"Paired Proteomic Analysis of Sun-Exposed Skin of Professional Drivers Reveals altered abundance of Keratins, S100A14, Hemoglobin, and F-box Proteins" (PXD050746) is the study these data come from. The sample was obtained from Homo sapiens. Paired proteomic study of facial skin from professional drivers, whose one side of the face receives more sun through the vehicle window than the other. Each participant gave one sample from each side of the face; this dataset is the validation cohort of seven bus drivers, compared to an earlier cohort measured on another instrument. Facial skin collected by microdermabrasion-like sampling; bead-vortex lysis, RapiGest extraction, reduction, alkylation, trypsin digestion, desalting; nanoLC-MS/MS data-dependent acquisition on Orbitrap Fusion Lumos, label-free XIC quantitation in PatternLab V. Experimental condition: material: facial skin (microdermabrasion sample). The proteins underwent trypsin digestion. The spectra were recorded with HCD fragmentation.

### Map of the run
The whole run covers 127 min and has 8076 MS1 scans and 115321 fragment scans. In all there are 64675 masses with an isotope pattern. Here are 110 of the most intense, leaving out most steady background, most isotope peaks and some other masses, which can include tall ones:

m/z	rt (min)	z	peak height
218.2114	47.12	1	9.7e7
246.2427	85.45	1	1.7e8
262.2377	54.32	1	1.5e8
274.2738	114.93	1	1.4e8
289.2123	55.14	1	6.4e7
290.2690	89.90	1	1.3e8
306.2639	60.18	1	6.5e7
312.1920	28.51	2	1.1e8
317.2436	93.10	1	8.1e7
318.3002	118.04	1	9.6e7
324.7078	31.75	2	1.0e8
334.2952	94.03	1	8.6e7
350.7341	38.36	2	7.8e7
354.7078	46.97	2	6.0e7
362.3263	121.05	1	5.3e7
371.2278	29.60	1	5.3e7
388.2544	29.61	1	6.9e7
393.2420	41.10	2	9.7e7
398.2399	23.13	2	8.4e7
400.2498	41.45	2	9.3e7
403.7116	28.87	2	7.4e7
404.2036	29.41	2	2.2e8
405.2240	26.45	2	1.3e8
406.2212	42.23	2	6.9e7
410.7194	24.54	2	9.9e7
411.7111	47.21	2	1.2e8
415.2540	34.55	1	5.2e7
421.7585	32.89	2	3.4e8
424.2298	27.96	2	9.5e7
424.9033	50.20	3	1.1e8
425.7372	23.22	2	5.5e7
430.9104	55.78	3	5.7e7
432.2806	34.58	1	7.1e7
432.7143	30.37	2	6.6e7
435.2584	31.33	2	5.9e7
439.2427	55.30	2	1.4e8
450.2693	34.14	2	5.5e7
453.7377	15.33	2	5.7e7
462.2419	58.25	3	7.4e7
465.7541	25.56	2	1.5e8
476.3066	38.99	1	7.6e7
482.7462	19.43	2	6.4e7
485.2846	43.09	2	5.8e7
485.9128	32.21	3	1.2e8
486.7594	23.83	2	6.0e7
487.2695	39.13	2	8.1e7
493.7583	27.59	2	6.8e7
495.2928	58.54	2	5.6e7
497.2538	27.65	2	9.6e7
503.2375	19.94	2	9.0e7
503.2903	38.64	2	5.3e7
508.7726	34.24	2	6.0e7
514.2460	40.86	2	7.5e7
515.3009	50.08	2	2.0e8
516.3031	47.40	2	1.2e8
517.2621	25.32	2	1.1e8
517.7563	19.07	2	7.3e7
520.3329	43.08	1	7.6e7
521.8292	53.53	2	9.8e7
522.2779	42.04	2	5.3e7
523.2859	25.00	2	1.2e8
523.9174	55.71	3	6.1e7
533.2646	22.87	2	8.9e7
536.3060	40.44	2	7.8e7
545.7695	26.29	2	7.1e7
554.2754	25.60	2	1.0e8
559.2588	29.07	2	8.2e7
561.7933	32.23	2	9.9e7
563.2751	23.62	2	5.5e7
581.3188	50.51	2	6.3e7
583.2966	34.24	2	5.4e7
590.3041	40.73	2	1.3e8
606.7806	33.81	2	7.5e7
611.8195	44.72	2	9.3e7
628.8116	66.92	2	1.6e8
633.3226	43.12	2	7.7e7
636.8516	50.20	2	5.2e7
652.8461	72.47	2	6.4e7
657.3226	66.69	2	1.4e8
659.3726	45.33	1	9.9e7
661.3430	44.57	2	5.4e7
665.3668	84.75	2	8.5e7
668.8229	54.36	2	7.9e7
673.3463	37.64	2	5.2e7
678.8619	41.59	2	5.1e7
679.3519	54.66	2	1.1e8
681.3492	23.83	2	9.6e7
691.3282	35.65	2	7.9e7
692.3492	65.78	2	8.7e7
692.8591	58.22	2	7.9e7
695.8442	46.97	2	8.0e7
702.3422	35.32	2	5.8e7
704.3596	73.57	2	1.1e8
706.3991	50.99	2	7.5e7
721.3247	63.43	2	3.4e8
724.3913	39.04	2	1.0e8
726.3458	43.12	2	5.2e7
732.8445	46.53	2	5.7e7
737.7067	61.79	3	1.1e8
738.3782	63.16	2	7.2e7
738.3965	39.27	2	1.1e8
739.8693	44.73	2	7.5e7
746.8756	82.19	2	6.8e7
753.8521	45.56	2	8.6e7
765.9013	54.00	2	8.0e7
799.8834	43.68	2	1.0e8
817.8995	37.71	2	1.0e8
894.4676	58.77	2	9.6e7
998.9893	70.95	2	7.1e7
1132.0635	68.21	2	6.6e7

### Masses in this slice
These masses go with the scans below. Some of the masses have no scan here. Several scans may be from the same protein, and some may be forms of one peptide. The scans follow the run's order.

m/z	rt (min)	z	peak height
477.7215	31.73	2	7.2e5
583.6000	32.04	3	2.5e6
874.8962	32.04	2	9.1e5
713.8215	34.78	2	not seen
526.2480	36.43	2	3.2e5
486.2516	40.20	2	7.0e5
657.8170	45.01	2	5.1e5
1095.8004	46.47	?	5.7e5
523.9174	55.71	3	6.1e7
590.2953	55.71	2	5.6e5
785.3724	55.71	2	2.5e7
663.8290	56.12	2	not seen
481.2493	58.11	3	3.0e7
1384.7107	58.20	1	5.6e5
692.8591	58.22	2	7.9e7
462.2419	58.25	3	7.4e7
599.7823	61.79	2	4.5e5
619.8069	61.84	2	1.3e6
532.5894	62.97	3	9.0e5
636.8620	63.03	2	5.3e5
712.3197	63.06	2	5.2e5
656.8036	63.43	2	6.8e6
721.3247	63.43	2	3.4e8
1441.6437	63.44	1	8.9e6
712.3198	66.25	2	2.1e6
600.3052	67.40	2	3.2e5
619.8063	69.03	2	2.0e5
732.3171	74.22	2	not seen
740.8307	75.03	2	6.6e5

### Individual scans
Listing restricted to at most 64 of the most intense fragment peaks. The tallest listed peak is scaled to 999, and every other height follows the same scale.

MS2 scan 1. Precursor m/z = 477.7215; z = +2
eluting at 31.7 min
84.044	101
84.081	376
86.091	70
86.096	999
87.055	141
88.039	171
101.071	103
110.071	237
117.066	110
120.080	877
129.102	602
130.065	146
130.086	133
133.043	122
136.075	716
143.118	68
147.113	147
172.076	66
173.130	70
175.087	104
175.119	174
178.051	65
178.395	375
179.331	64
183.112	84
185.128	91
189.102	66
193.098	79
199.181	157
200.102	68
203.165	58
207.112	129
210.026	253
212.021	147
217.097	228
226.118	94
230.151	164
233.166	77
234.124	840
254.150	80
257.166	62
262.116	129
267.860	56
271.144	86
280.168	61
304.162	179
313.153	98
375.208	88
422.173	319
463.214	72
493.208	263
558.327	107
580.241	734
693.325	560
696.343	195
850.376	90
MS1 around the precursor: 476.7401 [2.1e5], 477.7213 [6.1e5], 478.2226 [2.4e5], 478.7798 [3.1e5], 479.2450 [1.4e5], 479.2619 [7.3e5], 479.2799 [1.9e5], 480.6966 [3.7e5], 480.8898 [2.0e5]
Peak assignments: imm K-NH3 at 84.081 | imm L/I at 86.096 | a(1)+ at 87.055 | imm D at 88.039 | imm F at 120.080 | y(1)-H2O+ at 129.102 | y(1)-NH3+ at 130.086 | imm C(cam) at 133.043 | y(1)+ at 147.113 | a(2)+ at 234.124 | b(2)+ at 262.116 | b(3)+ at 375.208 | y(3)+ at 422.173 | y(4)+ at 493.208 | y(5)+ at 580.241 | y(6)+ at 693.325
Ranked matches:
1. NFLSAC[Carbamidomethyl]DK	98%
Protein: Protein S100-A7 (S100A7, P31151) (or a close relative)

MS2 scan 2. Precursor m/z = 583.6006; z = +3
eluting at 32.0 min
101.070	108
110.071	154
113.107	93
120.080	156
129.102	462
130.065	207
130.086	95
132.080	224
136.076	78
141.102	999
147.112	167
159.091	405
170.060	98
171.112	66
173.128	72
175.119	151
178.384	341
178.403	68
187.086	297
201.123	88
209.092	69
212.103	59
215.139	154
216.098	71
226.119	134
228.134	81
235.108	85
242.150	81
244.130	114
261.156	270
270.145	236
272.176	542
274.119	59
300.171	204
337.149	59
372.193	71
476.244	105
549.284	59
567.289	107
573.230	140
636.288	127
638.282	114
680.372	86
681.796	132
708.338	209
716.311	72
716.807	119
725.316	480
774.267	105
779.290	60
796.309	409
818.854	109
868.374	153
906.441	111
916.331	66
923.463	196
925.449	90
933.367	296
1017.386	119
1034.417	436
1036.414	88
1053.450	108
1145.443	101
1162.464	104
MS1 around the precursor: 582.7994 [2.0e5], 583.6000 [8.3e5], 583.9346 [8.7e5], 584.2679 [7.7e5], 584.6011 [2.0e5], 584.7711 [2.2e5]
Peak assignments: imm Q at 101.070 | imm H at 110.071 | y(1)-H2O+ at 129.102 | y(1)-NH3+ at 130.086 | y(1)+ at 147.112 | imm W at 159.091 | internal SL-CO at 173.128 | internal SL at 201.123 | internal SQ at 216.098 | internal LQ at 242.150 | y(2)-NH3+ at 244.130 | y(2)+ at 261.156 | a(2)+ at 272.176 | internal WS at 274.119 | b(2)+ at 300.171 | y(3)-NH3+ at 372.193 | y(4)+ at 476.244 | y(9)-NH3++ at 573.230 | y(10)++ at 638.282 | y(11)++ at 681.796 | y(12)-H2O++ at 716.311 | y(12)-NH3++ at 716.807 | y(12)++ at 725.316 | y(6)-NH3+ at 779.290 | y(6)+ at 796.309 | y(7)-NH3+ at 916.331 | y(7)+ at 933.367 | y(8)-NH3+ at 1017.386 | y(8)+ at 1034.417 | y(9)-NH3+ at 1145.443 | y(9)+ at 1162.464
Ranked matches:
1. LWSSLQTHC[Carbamidomethyl]C[Carbamidomethyl]SQNK	99%
Protein: Lysosomal protective protein (CTSA, P10619)

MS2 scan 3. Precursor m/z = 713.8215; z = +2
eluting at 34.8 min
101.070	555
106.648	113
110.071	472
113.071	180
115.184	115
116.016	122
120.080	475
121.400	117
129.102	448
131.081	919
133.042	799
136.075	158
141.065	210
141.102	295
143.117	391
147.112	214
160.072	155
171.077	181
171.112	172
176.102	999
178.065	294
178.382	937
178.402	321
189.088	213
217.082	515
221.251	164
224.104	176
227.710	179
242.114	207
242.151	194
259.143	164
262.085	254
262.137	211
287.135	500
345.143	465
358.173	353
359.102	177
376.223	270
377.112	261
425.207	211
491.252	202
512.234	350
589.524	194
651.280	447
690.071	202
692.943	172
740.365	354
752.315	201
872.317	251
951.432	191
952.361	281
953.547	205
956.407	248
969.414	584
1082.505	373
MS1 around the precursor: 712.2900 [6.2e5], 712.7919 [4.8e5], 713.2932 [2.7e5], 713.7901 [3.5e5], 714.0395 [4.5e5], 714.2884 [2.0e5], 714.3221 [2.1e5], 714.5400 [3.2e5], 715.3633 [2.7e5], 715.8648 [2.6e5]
Peak assignments: imm Q at 101.070 | y(1)-H2O+ at 129.102 | imm Y at 136.075 | y(1)+ at 147.112 | a(2)+ at 189.088 | b(2)+ at 217.082 | y(2)+ at 262.137 | b(3)+ at 345.143 | y(3)+ at 425.207 | y(4)+ at 512.234 | y(9)+ at 969.414 | y(10)+ at 1082.505
Ranked matches:
1. SEQLGGDVESYDK	99%
Protein: Mucin-5B (MUC5B, Q9HC84)

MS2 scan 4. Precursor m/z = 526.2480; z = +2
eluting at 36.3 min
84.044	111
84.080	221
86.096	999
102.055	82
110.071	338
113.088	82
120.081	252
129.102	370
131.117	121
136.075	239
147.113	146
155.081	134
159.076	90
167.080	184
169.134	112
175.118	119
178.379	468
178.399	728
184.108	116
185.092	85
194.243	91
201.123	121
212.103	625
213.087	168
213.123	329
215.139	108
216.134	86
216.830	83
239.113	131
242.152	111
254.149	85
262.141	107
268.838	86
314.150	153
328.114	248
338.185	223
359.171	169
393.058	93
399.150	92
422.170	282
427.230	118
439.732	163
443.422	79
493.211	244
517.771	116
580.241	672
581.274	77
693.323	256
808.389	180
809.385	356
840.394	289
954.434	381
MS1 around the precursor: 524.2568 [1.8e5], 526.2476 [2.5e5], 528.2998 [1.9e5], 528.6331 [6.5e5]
Relative to scan 1, this peptide measures about 97.05 Da heavier. The peaks in common include that scan's y(1)+, y(3)+, y(4)+, y(5)+ and y(6)+. Moved by the same mass: scan 1's b(2)+ to 359.171 (b(3)+ here).
Peak assignments: imm K-NH3 at 84.080 | imm L/I at 86.096 | imm F at 120.081 | y(1)-H2O+ at 129.102 | y(1)+ at 147.113 | internal SA at 159.076 | a(2)+ at 184.108 | internal LS at 201.123 | b(2)+ at 212.103 | y(2)+ at 262.141 | b(3)+ at 359.171 | y(3)+ at 422.170 | y(4)+ at 493.211 | y(5)+ at 580.241 | y(6)+ at 693.323 | y(7)+ at 840.394 | y(8)+ at 954.434
Ranked matches:
1. PNFLSAC[Carbamidomethyl]DK	99%
Protein: Protein S100-A7 (S100A7, P31151) (or a close relative)

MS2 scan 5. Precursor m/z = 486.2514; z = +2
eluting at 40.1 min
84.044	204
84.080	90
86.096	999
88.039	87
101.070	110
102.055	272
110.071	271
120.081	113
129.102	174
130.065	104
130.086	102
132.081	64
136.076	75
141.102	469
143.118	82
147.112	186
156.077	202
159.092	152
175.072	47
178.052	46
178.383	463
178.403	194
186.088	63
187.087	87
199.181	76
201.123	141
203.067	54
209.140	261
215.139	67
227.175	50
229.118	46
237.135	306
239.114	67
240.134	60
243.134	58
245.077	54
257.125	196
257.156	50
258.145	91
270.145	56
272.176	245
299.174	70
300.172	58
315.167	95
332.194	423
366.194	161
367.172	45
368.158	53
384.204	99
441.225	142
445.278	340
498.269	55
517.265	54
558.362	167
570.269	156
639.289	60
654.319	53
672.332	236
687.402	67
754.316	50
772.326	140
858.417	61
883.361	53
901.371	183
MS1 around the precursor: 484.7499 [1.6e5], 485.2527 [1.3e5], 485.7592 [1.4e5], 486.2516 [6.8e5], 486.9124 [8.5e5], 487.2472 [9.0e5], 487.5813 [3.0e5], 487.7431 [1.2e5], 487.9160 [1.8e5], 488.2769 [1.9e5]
Against scan 2, the neutral mass is about 777.29 Da lighter. Shared peaks include scan 2's b(2)+. Shifted by that mass: scan 2's y(7)+ to 156.077 (y(1)+ here), y(8)+ to 257.125 (y(2)+ here).
Peak assignments: imm Q-NH3 at 84.044 | imm L/I at 86.096 | imm Q at 101.070 | imm H at 110.071 | y(1)+ at 156.077 | imm W at 159.092 | y(2)-H2O+ at 239.114 | y(2)+ at 257.125 | a(2)+ at 272.176 | b(2)+ at 300.172 | y(3)-H2O+ at 367.172 | y(3)-NH3+ at 368.158 | y(4)+ at 498.269 | y(6)-H2O+ at 654.319 | y(6)+ at 672.332 | y(7)+ at 858.417
Ranked matches:
1. LWSSLQTH	80%
2. none of these	20%
Protein: Lysosomal protective protein (CTSA, P10619), if the peptide is right

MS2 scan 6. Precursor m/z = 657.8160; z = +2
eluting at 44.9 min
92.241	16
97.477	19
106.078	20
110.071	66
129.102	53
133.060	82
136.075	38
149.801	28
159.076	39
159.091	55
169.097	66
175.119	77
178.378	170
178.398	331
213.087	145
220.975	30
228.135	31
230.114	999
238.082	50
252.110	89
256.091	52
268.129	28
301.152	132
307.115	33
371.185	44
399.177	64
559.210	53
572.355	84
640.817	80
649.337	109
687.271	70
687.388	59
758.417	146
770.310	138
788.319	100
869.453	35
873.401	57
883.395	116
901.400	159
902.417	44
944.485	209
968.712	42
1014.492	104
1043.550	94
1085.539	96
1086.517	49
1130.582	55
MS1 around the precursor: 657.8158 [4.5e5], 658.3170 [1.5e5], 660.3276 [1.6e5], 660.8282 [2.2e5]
Peak assignments: imm H at 110.071 | y(1)+ at 133.060 | internal AP at 169.097 | y(2)-NH3+ at 213.087 | y(2)+ at 230.114 | b(3)+ at 252.110 | y(3)+ at 301.152 | a(4)+ at 371.185 | b(4)+ at 399.177 | b(5)+ at 559.210 | b(7)+ at 687.271 | b(8)-H2O+ at 770.310 | b(8)+ at 788.319 | a(9)+ at 873.401 | b(9)-H2O+ at 883.395 | b(9)+ at 901.400 | b(10)+ at 1014.492 | b(11)+ at 1085.539
Ranked matches:
1. GGHFC[Carbamidomethyl]GATLIAPN	99%
Protein: Neutrophil elastase (ELANE, P08246)

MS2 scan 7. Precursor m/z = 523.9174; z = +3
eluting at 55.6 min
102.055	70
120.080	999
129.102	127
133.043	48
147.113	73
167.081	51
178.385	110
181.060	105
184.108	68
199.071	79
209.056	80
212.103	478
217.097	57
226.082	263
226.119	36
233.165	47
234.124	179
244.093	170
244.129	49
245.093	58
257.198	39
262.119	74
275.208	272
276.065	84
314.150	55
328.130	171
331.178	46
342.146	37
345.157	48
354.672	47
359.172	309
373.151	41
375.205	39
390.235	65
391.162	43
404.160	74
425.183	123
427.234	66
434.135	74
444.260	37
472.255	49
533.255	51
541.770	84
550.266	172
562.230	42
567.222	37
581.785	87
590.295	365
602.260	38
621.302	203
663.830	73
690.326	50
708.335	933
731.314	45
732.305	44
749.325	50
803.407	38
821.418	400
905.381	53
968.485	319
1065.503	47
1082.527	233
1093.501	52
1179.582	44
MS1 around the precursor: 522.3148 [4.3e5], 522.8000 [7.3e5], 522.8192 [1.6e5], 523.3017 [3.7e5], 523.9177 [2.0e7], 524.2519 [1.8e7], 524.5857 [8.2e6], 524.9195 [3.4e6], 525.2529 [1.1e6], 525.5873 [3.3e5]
Peak assignments: a(1)+ at 102.055 | imm F at 120.080 | y(1)-H2O+ at 129.102 | imm C(cam) at 133.043 | y(1)+ at 147.113 | internal PN-CO at 184.108 | internal PN at 212.103 | b(2)-H2O+ at 226.082 | internal NF-CO at 234.124 | b(2)+ at 244.093 | internal DK at 244.129 | y(2)-H2O+ at 257.198 | internal NF at 262.119 | y(2)+ at 275.208 | internal C[Carbamidomethyl]D at 276.065 | y(6)++ at 354.672 | internal NFP at 359.172 | b(3)-H2O+ at 373.151 | internal NFL at 375.205 | y(3)+ at 390.235 | b(3)+ at 391.162 | internal C[Carbamidomethyl]DK at 404.160 | internal SAC[Carbamidomethyl]D at 434.135 | internal PNFL at 472.255 | y(9)-NH3++ at 533.255 | y(9)++ at 541.770 | y(4)+ at 550.266 | y(10)-NH3++ at 581.785 | y(10)++ at 590.295 | b(5)+ at 602.260 | y(5)+ at 621.302 | y(11)++ at 663.830 | y(6)-H2O+ at 690.326 | y(6)+ at 708.335 | b(6)-H2O+ at 731.314 | b(6)-NH3+ at 732.305 | b(6)+ at 749.325 | y(7)-H2O+ at 803.407 | y(7)+ at 821.418 | y(8)+ at 968.485 | y(9)-NH3+ at 1065.503 | y(9)+ at 1082.527 | y(10)+ at 1179.582
Ranked matches:
1. ENFPNFLSAC[Carbamidomethyl]DKK	99%
Protein: Protein S100-A7 (S100A7, P31151) (or a close relative)

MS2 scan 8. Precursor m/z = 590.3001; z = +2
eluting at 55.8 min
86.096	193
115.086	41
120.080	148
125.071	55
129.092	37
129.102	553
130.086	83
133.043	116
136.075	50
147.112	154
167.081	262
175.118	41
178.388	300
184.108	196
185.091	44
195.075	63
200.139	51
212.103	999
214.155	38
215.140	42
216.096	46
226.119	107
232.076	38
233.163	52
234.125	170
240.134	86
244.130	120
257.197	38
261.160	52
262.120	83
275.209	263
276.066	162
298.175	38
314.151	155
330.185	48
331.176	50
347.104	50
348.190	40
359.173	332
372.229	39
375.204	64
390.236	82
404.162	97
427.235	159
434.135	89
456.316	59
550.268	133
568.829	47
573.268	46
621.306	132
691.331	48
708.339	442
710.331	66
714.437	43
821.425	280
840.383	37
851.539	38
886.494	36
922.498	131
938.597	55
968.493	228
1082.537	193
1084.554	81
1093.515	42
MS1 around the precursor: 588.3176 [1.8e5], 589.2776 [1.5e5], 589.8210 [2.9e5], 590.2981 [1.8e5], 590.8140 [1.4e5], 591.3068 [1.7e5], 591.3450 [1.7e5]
Against scan 4, this peptide measures about 128.10 Da heavier. Recurring here: that scan's b(2)+, b(3)+ and y(1)+. Moved by the same mass: scan 4's y(2)+ to 390.236 (y(3)+ here), y(3)+ to 550.268 (y(4)+ here), y(4)+ to 621.306 (y(5)+ here), y(5)+ to 708.339 (y(6)+ here), y(6)+ to 821.425 (y(7)+ here).
Peak assignments: imm L/I at 86.096 | imm F at 120.080 | y(1)-H2O+ at 129.102 | y(1)-NH3+ at 130.086 | imm C(cam) at 133.043 | y(1)+ at 147.112 | a(2)+ at 184.108 | b(2)-NH3+ at 195.075 | b(2)+ at 212.103 | internal AC[Carbamidomethyl] at 232.076 | internal NF-CO at 234.125 | internal DK at 244.130 | y(2)-H2O+ at 257.197 | internal FL at 261.160 | internal NF at 262.120 | y(2)+ at 275.209 | internal C[Carbamidomethyl]D at 276.066 | a(3)+ at 331.176 | internal AC[Carbamidomethyl]D at 347.104 | b(3)+ at 359.173 | y(3)-H2O+ at 372.229 | internal NFL at 375.204 | y(3)+ at 390.236 | internal C[Carbamidomethyl]DK at 404.162 | internal SAC[Carbamidomethyl]D at 434.135 | y(4)+ at 550.268 | y(5)+ at 621.306 | y(6)+ at 708.339 | y(7)+ at 821.425 | y(8)+ at 968.493 | y(9)+ at 1082.537
Ranked matches:
1. PNFLSAC[Carbamidomethyl]DKK	90%
Protein: Protein S100-A7 (S100A7, P31151) (or a close relative)

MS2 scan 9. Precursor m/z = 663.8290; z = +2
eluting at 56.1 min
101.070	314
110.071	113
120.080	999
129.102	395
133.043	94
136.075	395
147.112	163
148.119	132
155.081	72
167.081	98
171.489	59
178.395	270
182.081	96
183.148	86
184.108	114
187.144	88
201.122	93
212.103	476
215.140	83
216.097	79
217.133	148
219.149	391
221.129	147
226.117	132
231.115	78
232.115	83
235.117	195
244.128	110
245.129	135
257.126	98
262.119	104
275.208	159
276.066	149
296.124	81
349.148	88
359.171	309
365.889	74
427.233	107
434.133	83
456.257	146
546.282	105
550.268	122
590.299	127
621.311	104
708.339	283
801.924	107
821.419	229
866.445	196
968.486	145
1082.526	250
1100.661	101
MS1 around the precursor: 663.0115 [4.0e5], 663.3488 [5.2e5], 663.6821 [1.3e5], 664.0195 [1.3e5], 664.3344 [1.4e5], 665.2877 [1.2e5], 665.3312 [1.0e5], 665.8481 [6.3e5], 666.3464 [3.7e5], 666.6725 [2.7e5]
Compared with scan 8, the neutral mass is about 147.06 Da heavier. Shared peaks include that scan's y(1)+, y(2)+, y(4)+, y(5)+, y(6)+, y(7)+, y(8)+ and y(9)+. Shifted by that mass: that scan's b(2)+ to 359.171 (b(3)+ here).
Peak assignments: imm F at 120.080 | y(1)-H2O+ at 129.102 | imm C(cam) at 133.043 | y(1)+ at 147.112 | a(2)+ at 217.133 | b(2)+ at 245.129 | y(2)+ at 275.208 | b(3)+ at 359.171 | internal SAC[Carbamidomethyl]D at 434.133 | y(4)+ at 550.268 | y(10)++ at 590.299 | y(5)+ at 621.311 | y(6)+ at 708.339 | y(7)+ at 821.419 | y(8)+ at 968.486 | y(9)+ at 1082.526
Ranked matches:
1. FPNFLSAC[Carbamidomethyl]DKK	99%
Protein: Protein S100-A7 (S100A7, P31151) (or a close relative)

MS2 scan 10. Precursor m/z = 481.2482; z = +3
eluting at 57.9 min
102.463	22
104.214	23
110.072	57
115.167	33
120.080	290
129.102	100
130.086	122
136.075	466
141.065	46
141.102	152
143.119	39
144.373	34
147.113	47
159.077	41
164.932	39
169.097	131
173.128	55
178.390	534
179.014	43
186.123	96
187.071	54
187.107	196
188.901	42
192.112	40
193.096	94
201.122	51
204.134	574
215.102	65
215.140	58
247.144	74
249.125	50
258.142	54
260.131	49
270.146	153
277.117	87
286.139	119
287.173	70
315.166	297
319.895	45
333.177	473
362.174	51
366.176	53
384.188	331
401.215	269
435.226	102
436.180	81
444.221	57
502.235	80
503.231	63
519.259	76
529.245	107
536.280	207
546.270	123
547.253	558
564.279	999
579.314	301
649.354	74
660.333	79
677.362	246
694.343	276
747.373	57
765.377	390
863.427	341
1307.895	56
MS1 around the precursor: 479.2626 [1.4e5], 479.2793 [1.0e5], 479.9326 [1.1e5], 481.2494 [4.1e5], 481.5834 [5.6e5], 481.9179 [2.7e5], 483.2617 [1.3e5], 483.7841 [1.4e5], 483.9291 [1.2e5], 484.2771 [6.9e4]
Peak assignments: imm F at 120.080 | y(1)-H2O+ at 129.102 | y(1)-NH3+ at 130.086 | imm Y at 136.075 | internal GT-H2O at 141.065 | y(1)+ at 147.113 | internal GT at 159.077 | b(2)-NH3+ at 169.097 | b(2)+ at 186.123 | internal AD at 187.071 | internal DV-CO at 187.107 | internal DV at 215.102 | internal VF at 247.144 | b(3)-NH3+ at 270.146 | internal ADV at 286.139 | b(3)+ at 287.173 | y(2)-H2O+ at 315.166 | y(2)+ at 333.177 | internal DVF at 362.174 | b(4)-NH3+ at 384.188 | b(4)+ at 401.215 | internal GTNY at 436.180 | a(5)+ at 536.280 | b(5)-H2O+ at 546.270 | b(5)-NH3+ at 547.253 | b(5)+ at 564.279 | y(4)+ at 579.314 | b(6)-NH3+ at 660.333 | b(6)+ at 677.362 | y(5)+ at 694.343 | y(6)-H2O+ at 747.373 | y(6)+ at 765.377 | b(8)+ at 863.427
Ranked matches:
1. KGTNYLADVFE[Carbamidomethyl]K	45%
2. KGTNYLADVFEK[Carbamidomethyl]	30%
3. none of these	25%
Localization is not certain.
Protein: Protein S100-A7 (S100A7, P31151), if the peptide is right

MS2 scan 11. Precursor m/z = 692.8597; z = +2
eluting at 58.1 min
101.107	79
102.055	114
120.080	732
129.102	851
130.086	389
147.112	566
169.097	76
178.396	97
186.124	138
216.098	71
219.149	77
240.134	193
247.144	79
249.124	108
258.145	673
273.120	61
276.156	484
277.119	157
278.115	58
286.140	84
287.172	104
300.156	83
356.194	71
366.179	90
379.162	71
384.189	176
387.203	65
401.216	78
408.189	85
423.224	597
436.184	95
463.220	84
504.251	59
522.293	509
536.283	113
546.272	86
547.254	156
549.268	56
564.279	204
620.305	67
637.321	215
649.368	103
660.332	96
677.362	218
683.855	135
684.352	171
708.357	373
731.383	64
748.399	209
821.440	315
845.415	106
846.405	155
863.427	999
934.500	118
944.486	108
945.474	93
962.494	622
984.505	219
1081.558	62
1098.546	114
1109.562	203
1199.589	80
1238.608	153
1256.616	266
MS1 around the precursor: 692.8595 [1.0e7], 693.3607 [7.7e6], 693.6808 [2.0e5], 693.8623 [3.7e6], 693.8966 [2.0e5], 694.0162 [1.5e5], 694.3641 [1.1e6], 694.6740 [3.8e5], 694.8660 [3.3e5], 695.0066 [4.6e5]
Peak assignments: a(1)+ at 101.107 | imm E at 102.055 | imm F at 120.080 | y(1)-H2O+ at 129.102 | y(1)-NH3+ at 130.086 | y(1)+ at 147.112 | b(2)-NH3+ at 169.097 | b(2)+ at 186.124 | internal TN at 216.098 | internal VF-CO at 219.149 | internal VF at 247.144 | internal FE-CO at 249.124 | y(2)-H2O+ at 258.145 | internal GTN at 273.120 | y(2)+ at 276.156 | internal FE at 277.119 | internal NY at 278.115 | internal ADV at 286.140 | b(3)+ at 287.172 | internal LAD at 300.156 | internal TNY at 379.162 | b(4)-NH3+ at 384.189 | b(4)+ at 401.216 | y(3)+ at 423.224 | internal GTNY at 436.184 | internal YLAD at 463.220 | y(4)+ at 522.293 | a(5)+ at 536.283 | b(5)-H2O+ at 546.272 | b(5)-NH3+ at 547.254 | b(5)+ at 564.279 | y(5)+ at 637.321 | a(6)+ at 649.368 | b(6)-NH3+ at 660.332 | b(6)+ at 677.362 | prec-H2O++ at 683.855 | prec-NH3++ at 684.352 | y(6)+ at 708.357 | b(7)+ at 748.399 | y(7)+ at 821.440 | b(8)-H2O+ at 845.415 | b(8)-NH3+ at 846.405 | b(8)+ at 863.427 | a(9)+ at 934.500 | b(9)-H2O+ at 944.486 | b(9)-NH3+ at 945.474 | b(9)+ at 962.494 | y(8)+ at 984.505 | y(9)+ at 1098.546 | b(10)+ at 1109.562 | y(10)+ at 1199.589 | b(11)+ at 1238.608 | y(11)+ at 1256.616
Ranked matches:
1. KGTNYLADVFEK	99%
Protein: Protein S100-A7 (S100A7, P31151)

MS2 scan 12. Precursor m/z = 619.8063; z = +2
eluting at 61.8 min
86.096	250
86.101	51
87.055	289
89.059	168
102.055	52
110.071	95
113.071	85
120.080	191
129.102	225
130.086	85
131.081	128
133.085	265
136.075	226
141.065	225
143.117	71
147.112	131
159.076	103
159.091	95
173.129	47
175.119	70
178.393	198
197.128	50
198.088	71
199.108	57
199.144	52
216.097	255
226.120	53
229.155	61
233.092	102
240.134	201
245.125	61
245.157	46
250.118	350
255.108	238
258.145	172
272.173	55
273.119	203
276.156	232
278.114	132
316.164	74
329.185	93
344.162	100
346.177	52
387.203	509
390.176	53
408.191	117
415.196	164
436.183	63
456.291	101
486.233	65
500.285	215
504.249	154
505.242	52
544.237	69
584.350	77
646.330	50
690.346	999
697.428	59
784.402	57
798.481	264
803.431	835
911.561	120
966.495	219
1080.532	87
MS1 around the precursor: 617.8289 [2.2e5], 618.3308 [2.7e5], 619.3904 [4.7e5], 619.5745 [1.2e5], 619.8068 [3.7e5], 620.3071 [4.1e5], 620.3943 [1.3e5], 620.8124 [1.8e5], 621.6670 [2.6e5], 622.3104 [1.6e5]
Peak assignments: imm L/I at 86.096 | imm N at 87.055 | imm E at 102.055 | imm F at 120.080 | y(1)-H2O+ at 129.102 | y(1)-NH3+ at 130.086 | a(2)+ at 131.081 | imm Y at 136.075 | b(2)-H2O+ at 141.065 | y(1)+ at 147.112 | b(2)+ at 159.076 | internal TN-H2O at 198.088 | internal TN at 216.097 | a(3)+ at 245.125 | internal NY-CO at 250.118 | b(3)-H2O+ at 255.108 | y(2)-H2O+ at 258.145 | b(3)+ at 273.119 | y(2)+ at 276.156 | internal NY at 278.114 | internal D[Dehydrated]VF at 344.162 | a(4)+ at 408.191 | internal AD[Dehydrated]VF at 415.196 | b(4)+ at 436.183 | y(6)+ at 690.346 | y(7)+ at 803.431 | y(8)+ at 966.495 | y(9)+ at 1080.532
Ranked matches:
1. GTNYLAD[Dehydrated]VFEK	70%
2. GTNYLADVFE[Dehydrated]K	15%
3. none of these	15%
Localization is not certain.
Protein: Protein S100-A7 (S100A7, P31151)

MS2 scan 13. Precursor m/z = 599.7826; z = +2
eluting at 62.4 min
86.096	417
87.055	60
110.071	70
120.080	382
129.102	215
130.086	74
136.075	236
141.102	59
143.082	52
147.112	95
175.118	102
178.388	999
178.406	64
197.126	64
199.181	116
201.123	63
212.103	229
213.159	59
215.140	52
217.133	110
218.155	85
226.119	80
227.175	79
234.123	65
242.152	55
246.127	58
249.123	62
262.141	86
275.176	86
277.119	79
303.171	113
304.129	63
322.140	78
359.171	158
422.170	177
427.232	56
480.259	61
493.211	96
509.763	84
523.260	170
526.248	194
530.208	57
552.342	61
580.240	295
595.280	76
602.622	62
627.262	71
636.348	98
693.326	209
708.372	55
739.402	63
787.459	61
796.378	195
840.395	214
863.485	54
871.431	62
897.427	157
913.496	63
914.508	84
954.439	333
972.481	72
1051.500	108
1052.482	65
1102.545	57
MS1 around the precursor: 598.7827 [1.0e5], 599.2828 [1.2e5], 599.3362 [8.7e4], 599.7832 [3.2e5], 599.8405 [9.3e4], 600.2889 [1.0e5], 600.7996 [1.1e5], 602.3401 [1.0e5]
Relative to scan 9, the neutral mass is about 128.09 Da lighter. The peaks in common include scan 9's b(3)+ and y(1)+. Shifted by that mass: that scan's y(4)+ to 422.170 (y(3)+ here), y(5)+ to 493.211 (y(4)+ here), y(6)+ to 580.240 (y(5)+ here), y(7)+ to 693.326 (y(6)+ here), y(8)+ to 840.395 (y(7)+ here).
Peak assignments: imm L/I at 86.096 | imm N at 87.055 | imm F at 120.080 | y(1)-H2O+ at 129.102 | y(1)-NH3+ at 130.086 | y(1)+ at 147.112 | a(2)+ at 217.133 | y(2)+ at 262.141 | b(3)+ at 359.171 | y(3)+ at 422.170 | y(4)+ at 493.211 | y(9)++ at 526.248 | y(5)+ at 580.240 | y(6)+ at 693.326 | y(7)+ at 840.395 | y(8)+ at 954.439 | y(9)+ at 1051.500
Ranked matches:
1. FPNFLSAC[Carbamidomethyl]DK	99%
Protein: Protein S100-A7 (S100A7, P31151) (or a close relative)

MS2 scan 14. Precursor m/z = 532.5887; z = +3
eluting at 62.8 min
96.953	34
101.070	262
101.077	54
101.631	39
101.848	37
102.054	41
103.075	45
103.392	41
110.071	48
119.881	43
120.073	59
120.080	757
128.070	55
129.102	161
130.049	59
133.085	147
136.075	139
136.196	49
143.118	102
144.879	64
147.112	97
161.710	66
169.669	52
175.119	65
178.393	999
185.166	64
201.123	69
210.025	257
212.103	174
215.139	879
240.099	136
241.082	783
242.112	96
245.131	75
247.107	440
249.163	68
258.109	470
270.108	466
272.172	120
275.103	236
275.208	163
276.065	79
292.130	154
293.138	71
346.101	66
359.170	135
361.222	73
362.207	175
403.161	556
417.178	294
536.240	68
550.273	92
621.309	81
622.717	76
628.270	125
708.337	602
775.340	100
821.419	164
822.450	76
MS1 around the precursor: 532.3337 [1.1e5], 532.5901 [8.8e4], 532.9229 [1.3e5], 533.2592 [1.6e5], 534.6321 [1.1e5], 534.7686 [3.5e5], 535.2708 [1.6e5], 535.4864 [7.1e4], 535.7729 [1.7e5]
Compared with scan 7, the neutral mass is about 26.01 Da heavier. The peaks in common include that scan's y(1)+, y(2)+, y(4)+, y(5)+, y(6)+ and y(7)+. Shifted by that mass: that scan's b(2)+ to 270.108, b(3)+ to 417.178, b(5)+ to 628.270, b(6)+ to 775.340.
Peak assignments: imm E at 102.054 | imm F at 120.080 | a(1)+ at 128.070 | y(1)-H2O+ at 129.102 | y(1)+ at 147.112 | a(2)+ at 242.112 | b(2)+ at 270.108 | y(2)+ at 275.208 | internal NFP at 359.170 | b(3)+ at 417.178 | y(4)+ at 550.273 | y(5)+ at 621.309 | b(5)+ at 628.270 | y(6)+ at 708.337 | b(6)+ at 775.340 | y(7)+ at 821.419
Ranked matches:
1. [Delta:H(2)C(2)]-ENFPNFLSAC[Carbamidomethyl]DKK	90%
Protein: Protein S100-A7 (S100A7, P31151) (or a close relative)

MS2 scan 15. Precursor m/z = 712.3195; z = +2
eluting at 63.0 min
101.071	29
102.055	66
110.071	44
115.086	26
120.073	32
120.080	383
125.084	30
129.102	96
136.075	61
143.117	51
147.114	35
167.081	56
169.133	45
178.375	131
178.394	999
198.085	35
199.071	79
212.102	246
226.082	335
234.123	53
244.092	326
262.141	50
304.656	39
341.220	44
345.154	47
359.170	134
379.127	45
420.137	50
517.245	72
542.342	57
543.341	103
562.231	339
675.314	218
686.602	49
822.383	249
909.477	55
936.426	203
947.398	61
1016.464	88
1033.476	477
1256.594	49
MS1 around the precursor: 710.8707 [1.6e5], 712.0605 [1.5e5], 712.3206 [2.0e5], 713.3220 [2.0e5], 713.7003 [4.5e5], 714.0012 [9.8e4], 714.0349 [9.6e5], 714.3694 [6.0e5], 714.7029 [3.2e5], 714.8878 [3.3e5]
Relative to scan 7, the neutral mass is about 146.11 Da lighter. Shared peaks include that scan's b(2)+ and y(1)+. Shifted by that mass: that scan's y(6)+ to 562.231 (y(5)+ here), y(7)+ to 675.314 (y(6)+ here), y(8)+ to 822.383 (y(7)+ here), y(9)+ to 936.426 (y(8)+ here), y(10)+ to 1033.476 (y(9)+ here).
Peak assignments: a(1)+ at 102.055 | imm F at 120.080 | y(1)-H2O+ at 129.102 | y(1)+ at 147.114 | internal PN at 212.102 | b(2)-H2O+ at 226.082 | b(2)+ at 244.092 | y(2)+ at 262.141 | internal NFP at 359.170 | y(9)++ at 517.245 | y(5)+ at 562.231 | y(6)+ at 675.314 | y(7)+ at 822.383 | y(8)+ at 936.426 | y(9)-NH3+ at 1016.464 | y(9)+ at 1033.476
Ranked matches:
1. ENFPNFLS[Dehydrated]AC[Carbamidomethyl]DK	75%
2. ENFPNFLSAC[Carbamidomethyl]D[Dehydrated]K	15%
Localization is not certain.
Protein: Protein S100-A7 (S100A7, P31151) (or a close relative)

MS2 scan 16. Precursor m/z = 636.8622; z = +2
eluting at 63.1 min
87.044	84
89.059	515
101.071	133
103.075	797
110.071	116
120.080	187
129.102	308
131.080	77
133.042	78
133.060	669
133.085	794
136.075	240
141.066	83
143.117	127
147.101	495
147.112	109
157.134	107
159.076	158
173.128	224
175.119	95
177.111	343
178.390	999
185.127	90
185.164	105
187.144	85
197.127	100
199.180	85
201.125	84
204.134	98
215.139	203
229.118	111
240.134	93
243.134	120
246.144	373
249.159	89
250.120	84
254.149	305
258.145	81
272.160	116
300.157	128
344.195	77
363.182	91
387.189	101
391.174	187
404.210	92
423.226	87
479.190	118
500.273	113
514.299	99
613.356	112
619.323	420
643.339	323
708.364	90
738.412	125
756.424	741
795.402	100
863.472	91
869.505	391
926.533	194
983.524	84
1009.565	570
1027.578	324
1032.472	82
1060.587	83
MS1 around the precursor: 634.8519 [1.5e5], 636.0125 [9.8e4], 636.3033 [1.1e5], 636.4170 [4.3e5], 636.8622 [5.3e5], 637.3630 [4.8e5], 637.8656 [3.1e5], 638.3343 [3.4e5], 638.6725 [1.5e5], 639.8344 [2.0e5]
Peak assignments: imm Q at 101.071 | y(1)+ at 133.060 | y(2)-NH3+ at 229.118 | b(2)-NH3+ at 240.134 | y(2)+ at 246.144 | internal IGT-H2O at 254.149 | internal SLG at 258.145 | internal IGT at 272.160 | internal LGE at 300.157 | b(3)+ at 344.195 | y(4)-NH3+ at 387.189 | y(4)+ at 404.210 | y(5)-NH3+ at 500.273 | b(5)+ at 514.299 | y(6)-NH3+ at 613.356 | b(6)+ at 643.339 | b(7)-H2O+ at 738.412 | b(7)+ at 756.424 | b(8)+ at 869.505 | b(9)+ at 926.533 | b(10)-H2O+ at 1009.565 | b(10)+ at 1027.578
Ranked matches:
1. KQSLGELIGTLN	99%
Protein: Triosephosphate isomerase (TPI1, P60174)

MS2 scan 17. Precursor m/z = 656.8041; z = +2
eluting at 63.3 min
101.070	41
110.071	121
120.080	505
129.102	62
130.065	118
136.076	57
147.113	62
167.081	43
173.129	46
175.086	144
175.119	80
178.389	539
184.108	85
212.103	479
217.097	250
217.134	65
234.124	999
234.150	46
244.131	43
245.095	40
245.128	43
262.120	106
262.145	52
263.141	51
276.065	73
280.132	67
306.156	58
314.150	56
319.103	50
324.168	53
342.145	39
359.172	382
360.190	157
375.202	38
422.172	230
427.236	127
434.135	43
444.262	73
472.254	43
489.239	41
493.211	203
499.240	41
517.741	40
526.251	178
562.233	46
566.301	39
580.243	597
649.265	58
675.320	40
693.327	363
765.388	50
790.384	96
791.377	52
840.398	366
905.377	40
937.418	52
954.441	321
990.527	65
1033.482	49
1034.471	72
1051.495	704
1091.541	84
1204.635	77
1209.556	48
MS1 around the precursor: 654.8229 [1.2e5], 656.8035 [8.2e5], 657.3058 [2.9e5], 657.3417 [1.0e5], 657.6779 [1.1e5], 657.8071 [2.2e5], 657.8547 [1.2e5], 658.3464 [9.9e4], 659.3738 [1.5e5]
Relative to scan 13, this peptide measures about 114.04 Da heavier. Shared peaks include scan 13's y(3)+, y(4)+, y(5)+, y(6)+, y(7)+, y(8)+, y(9)+ and y(9)++.
Peak assignments: imm F at 120.080 | y(1)-H2O+ at 129.102 | y(1)+ at 147.113 | internal PN-CO at 184.108 | internal PN at 212.103 | internal FP-CO at 217.134 | a(2)+ at 234.124 | y(2)-H2O+ at 244.131 | b(2)-NH3+ at 245.095 | internal FP at 245.128 | b(2)+ at 262.120 | y(2)+ at 262.145 | internal C[Carbamidomethyl]D at 276.065 | b(3)-NH3+ at 342.145 | b(3)+ at 359.172 | y(3)+ at 422.172 | internal SAC[Carbamidomethyl]D at 434.135 | y(4)+ at 493.211 | y(9)-NH3++ at 517.741 | y(9)++ at 526.251 | y(5)-H2O+ at 562.233 | y(5)+ at 580.243 | y(6)-H2O+ at 675.320 | y(6)+ at 693.327 | y(7)+ at 840.398 | y(8)-NH3+ at 937.418 | y(8)+ at 954.441 | y(9)-H2O+ at 1033.482 | y(9)-NH3+ at 1034.471 | y(9)+ at 1051.495
Ranked matches:
1. NFPNFLSAC[Carbamidomethyl]DK	99%
Protein: Protein S100-A7 (S100A7, P31151) (or a close relative)

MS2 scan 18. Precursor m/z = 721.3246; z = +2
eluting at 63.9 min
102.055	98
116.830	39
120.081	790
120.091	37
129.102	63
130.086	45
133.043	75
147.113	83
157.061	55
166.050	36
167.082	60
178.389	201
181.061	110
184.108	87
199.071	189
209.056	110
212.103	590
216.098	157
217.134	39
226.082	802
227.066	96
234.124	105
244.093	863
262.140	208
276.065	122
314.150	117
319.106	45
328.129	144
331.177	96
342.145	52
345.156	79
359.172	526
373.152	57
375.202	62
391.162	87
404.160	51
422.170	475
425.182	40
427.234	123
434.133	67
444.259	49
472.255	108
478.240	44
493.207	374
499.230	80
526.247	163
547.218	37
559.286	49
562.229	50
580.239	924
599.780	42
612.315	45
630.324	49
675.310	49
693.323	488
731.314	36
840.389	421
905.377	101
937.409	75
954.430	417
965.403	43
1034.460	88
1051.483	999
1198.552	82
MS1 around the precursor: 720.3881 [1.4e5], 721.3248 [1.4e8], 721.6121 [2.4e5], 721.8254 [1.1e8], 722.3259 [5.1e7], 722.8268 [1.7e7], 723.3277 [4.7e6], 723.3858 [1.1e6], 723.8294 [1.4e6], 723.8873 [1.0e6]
Against scan 7, this peptide measures about 128.10 Da lighter. Recurring here: that scan's b(2)+, b(3)+ and y(1)+. Moved by the same mass: that scan's y(3)+ to 262.140 (y(2)+ here), y(4)+ to 422.170 (y(3)+ here), y(5)+ to 493.207 (y(4)+ here), y(6)+ to 580.239 (y(5)+ here), y(7)+ to 693.323 (y(6)+ here).
Peak assignments: a(1)+ at 102.055 | imm F at 120.081 | y(1)-H2O+ at 129.102 | y(1)-NH3+ at 130.086 | imm C(cam) at 133.043 | y(1)+ at 147.113 | internal PN-CO at 184.108 | internal PN at 212.103 | a(2)+ at 216.098 | b(2)-H2O+ at 226.082 | b(2)-NH3+ at 227.066 | b(2)+ at 244.093 | y(2)+ at 262.140 | internal C[Carbamidomethyl]D at 276.065 | internal SAC[Carbamidomethyl] at 319.106 | internal NFP at 359.172 | b(3)-H2O+ at 373.152 | internal NFL at 375.202 | b(3)+ at 391.162 | y(3)-H2O+ at 404.160 | y(3)+ at 422.170 | internal SAC[Carbamidomethyl]D at 434.133 | internal PNFL at 472.255 | y(4)+ at 493.207 | y(9)++ at 526.247 | internal PNFLS at 559.286 | y(5)-H2O+ at 562.229 | y(5)+ at 580.239 | y(10)++ at 599.780 | internal PNFLSA at 630.324 | y(6)-H2O+ at 675.310 | y(6)+ at 693.323 | b(6)-H2O+ at 731.314 | y(7)+ at 840.389 | y(8)-NH3+ at 937.409 | y(8)+ at 954.430 | y(9)-NH3+ at 1034.460 | y(9)+ at 1051.483 | y(10)+ at 1198.552
Ranked matches:
1. ENFPNFLSAC[Carbamidomethyl]DK	99%
Protein: Protein S100-A7 (S100A7, P31151) (or a close relative)

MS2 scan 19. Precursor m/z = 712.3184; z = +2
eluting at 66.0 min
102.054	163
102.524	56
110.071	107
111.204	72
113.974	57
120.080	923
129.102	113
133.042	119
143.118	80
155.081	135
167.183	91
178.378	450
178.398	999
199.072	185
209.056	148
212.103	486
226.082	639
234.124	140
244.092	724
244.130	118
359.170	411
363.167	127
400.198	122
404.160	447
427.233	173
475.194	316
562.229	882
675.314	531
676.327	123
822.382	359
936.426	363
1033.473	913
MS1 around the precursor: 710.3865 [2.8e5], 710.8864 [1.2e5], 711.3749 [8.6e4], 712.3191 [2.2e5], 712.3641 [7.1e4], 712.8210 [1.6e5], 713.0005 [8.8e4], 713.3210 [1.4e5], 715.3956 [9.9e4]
Relative to scan 18, the neutral mass is about 18.01 Da lighter. Shared peaks include scan 18's b(2)+. Moved by the same mass: that scan's y(2)+ to 244.130, y(3)+ to 404.160, y(4)+ to 475.194, y(5)+ to 562.229, y(6)+ to 675.314.
Peak assignments: a(1)+ at 102.054 | imm F at 120.080 | y(1)-H2O+ at 129.102 | imm C(cam) at 133.042 | internal PN at 212.103 | b(2)-H2O+ at 226.082 | b(2)+ at 244.092 | y(2)+ at 244.130 | internal NFP at 359.170 | a(3)+ at 363.167 | y(3)+ at 404.160 | y(4)+ at 475.194 | y(5)+ at 562.229 | y(6)+ at 675.314 | y(7)+ at 822.382 | y(8)+ at 936.426 | y(9)+ at 1033.473
Ranked matches:
1. ENFPNFLSAC[Carbamidomethyl]D[Dehydrated]K	90%
Protein: Protein S100-A7 (S100A7, P31151) (or a close relative)

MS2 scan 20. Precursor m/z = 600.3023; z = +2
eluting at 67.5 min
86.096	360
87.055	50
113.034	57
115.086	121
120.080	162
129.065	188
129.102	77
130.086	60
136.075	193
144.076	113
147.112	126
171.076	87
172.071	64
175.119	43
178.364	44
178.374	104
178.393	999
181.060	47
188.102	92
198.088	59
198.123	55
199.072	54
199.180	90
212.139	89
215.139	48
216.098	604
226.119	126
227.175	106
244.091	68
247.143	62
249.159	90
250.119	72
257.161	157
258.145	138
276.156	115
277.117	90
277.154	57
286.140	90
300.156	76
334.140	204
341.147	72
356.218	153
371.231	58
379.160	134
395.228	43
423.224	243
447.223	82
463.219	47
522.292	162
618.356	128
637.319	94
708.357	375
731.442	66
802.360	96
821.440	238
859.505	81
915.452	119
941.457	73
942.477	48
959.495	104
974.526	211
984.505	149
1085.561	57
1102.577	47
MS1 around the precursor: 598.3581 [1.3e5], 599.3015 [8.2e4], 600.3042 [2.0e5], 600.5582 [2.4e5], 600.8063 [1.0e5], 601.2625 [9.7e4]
Compared with scan 11, this peptide measures about 185.11 Da lighter. Recurring here: that scan's y(1)+, y(2)+, y(3)+, y(4)+, y(5)+, y(6)+, y(7)+ and y(8)+. Moved by the same mass: that scan's b(4)+ to 216.098 (b(2)+ here), b(5)+ to 379.160 (b(3)+ here).
Peak assignments: imm L/I at 86.096 | imm N at 87.055 | imm F at 120.080 | y(1)-H2O+ at 129.102 | y(1)-NH3+ at 130.086 | imm Y at 136.075 | y(1)+ at 147.112 | a(2)+ at 188.102 | b(2)-H2O+ at 198.088 | b(2)-NH3+ at 199.072 | b(2)+ at 216.098 | internal VF at 247.143 | internal YL-CO at 249.159 | y(2)-H2O+ at 258.145 | y(2)+ at 276.156 | internal FE at 277.117 | internal YL at 277.154 | internal ADV at 286.140 | internal LAD at 300.156 | b(3)+ at 379.160 | y(3)+ at 423.224 | internal YLAD at 463.219 | y(4)+ at 522.292 | y(5)+ at 637.319 | y(6)+ at 708.357 | y(7)+ at 821.440 | y(8)+ at 984.505
Ranked matches:
1. TNYLADVFEK	99%
Protein: Protein S100-A7 (S100A7, P31151)

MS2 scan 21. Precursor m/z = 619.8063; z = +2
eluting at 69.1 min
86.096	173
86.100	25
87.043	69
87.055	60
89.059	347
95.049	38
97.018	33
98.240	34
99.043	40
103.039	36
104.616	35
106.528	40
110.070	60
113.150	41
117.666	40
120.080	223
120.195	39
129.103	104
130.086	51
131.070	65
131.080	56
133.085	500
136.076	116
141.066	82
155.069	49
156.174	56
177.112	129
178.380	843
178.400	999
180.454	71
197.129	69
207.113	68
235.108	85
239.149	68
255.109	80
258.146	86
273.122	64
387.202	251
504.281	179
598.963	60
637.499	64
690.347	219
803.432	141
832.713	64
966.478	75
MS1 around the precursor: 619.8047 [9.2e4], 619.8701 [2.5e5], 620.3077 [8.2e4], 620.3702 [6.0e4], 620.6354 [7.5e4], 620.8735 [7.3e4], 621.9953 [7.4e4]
Peak assignments: imm L/I at 86.096 | imm N at 87.055 | imm F at 120.080 | y(1)-H2O+ at 129.103 | y(1)-NH3+ at 130.086 | a(2)+ at 131.080 | imm Y at 136.076 | b(2)-H2O+ at 141.066 | b(3)-H2O+ at 255.109 | y(2)+ at 258.146 | b(3)+ at 273.122 | y(3)-H2O+ at 387.202 | y(4)+ at 504.281 | y(6)+ at 690.347 | y(7)+ at 803.432 | y(8)+ at 966.478
Ranked matches:
1. GTNYLADVFE[Dehydrated]K	80%
2. GTNYLAD[Dehydrated]VFEK	5%
3. none of these	15%
Localization is not certain.
Protein: Protein S100-A7 (S100A7, P31151)

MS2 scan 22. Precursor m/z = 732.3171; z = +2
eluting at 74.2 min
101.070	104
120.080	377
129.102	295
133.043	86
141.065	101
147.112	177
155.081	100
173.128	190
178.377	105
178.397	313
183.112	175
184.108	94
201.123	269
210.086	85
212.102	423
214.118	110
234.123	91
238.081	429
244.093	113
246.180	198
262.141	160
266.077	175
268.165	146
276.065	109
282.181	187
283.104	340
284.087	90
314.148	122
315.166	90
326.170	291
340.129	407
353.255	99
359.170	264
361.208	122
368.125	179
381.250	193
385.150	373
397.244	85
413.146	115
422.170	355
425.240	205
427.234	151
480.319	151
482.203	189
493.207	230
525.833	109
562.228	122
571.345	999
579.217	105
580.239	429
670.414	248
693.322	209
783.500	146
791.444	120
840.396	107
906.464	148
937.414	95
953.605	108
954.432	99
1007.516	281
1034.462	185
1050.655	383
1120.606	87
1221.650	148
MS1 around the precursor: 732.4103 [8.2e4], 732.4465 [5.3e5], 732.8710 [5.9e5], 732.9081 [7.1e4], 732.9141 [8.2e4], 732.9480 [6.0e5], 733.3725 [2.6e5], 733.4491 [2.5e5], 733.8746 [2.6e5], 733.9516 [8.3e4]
Relative to scan 18, this peptide measures about 21.98 Da heavier. Recurring here: scan 18's y(1)+, y(2)+, y(3)+, y(4)+, y(5)+, y(6)+, y(7)+ and y(8)+. Shifted by that mass: that scan's b(2)+ to 266.077, b(3)+ to 413.146.
Peak assignments: imm F at 120.080 | y(1)-H2O+ at 129.102 | imm C(cam) at 133.043 | y(1)+ at 147.112 | a(2)+ at 238.081 | y(2)+ at 262.141 | b(2)+ at 266.077 | internal NFP at 359.170 | a(3)+ at 385.150 | b(3)+ at 413.146 | y(3)+ at 422.170 | y(4)+ at 493.207 | y(5)-H2O+ at 562.228 | y(5)+ at 580.239 | y(6)+ at 693.322 | y(7)+ at 840.396 | y(8)-NH3+ at 937.414 | y(8)+ at 954.432 | y(9)-NH3+ at 1034.462
Ranked matches:
1. ENFPNFLSAC[Carbamidomethyl]DK with a sodium ion in place of a proton (+21.982 Da) (unlocalised)	90%
Protein: Protein S100-A7 (S100A7, P31151) (or a close relative)

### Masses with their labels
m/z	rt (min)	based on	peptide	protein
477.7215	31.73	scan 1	NFLSAC[Carbamidomethyl]DK	S100A7 (or a close relative)
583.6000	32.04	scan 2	LWSSLQTHC[Carbamidomethyl]C[Carbamidomethyl]SQNK	CTSA
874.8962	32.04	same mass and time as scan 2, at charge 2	LWSSLQTHC[Carbamidomethyl]C[Carbamidomethyl]SQNK	CTSA
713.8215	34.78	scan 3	SEQLGGDVESYDK	MUC5B
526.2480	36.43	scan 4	PNFLSAC[Carbamidomethyl]DK	S100A7 (or a close relative)
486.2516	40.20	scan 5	LWSSLQTH (uncertain)	CTSA, if the peptide is right
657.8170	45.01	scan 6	GGHFC[Carbamidomethyl]GATLIAPN	ELANE
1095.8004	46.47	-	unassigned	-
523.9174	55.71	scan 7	ENFPNFLSAC[Carbamidomethyl]DKK	S100A7 (or a close relative)
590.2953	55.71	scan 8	PNFLSAC[Carbamidomethyl]DKK	S100A7 (or a close relative)
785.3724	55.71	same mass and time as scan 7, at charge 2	ENFPNFLSAC[Carbamidomethyl]DKK	S100A7 (or a close relative)
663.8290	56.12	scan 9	FPNFLSAC[Carbamidomethyl]DKK	S100A7 (or a close relative)
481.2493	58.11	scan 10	KGTNYLADVFE[Carbamidomethyl]K (only a guess)	S100A7, if the peptide is right
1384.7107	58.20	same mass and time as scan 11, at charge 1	KGTNYLADVFEK	S100A7
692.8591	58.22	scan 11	KGTNYLADVFEK	S100A7
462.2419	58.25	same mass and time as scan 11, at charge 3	KGTNYLADVFEK	S100A7
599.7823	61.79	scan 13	FPNFLSAC[Carbamidomethyl]DK	S100A7 (or a close relative)
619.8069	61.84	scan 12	GTNYLAD[Dehydrated]VFEK (site uncertain)	S100A7
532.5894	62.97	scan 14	[Delta:H(2)C(2)]-ENFPNFLSAC[Carbamidomethyl]DKK	S100A7 (or a close relative)
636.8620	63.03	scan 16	KQSLGELIGTLN	TPI1
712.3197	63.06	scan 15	ENFPNFLS[Dehydrated]AC[Carbamidomethyl]DK (site uncertain)	S100A7 (or a close relative)
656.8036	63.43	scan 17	NFPNFLSAC[Carbamidomethyl]DK	S100A7 (or a close relative)
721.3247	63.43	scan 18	ENFPNFLSAC[Carbamidomethyl]DK	S100A7 (or a close relative)
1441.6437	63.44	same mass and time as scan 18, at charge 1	ENFPNFLSAC[Carbamidomethyl]DK	S100A7 (or a close relative)
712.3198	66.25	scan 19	ENFPNFLSAC[Carbamidomethyl]D[Dehydrated]K	S100A7 (or a close relative)
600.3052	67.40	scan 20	TNYLADVFEK	S100A7
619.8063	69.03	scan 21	GTNYLADVFE[Dehydrated]K (site uncertain)	S100A7
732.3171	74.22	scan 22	ENFPNFLSAC[Carbamidomethyl]DK and a sodium ion in place of a proton (+21.982 Da), position not fixed by the fragments	S100A7 (or a close relative)
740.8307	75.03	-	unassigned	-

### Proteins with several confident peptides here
- Scans 1, 4, 7, 8, 9, 11, 12, 13, 14, 15, 17, 18, 19, 20, 21 and 22: 11 peptides of Protein S100-A7 (S100A7, P31151). These scans cover residues 38-61 of its 101 residues. 8 of the peptides could also come from a close relative. Scan 10 may belong here too.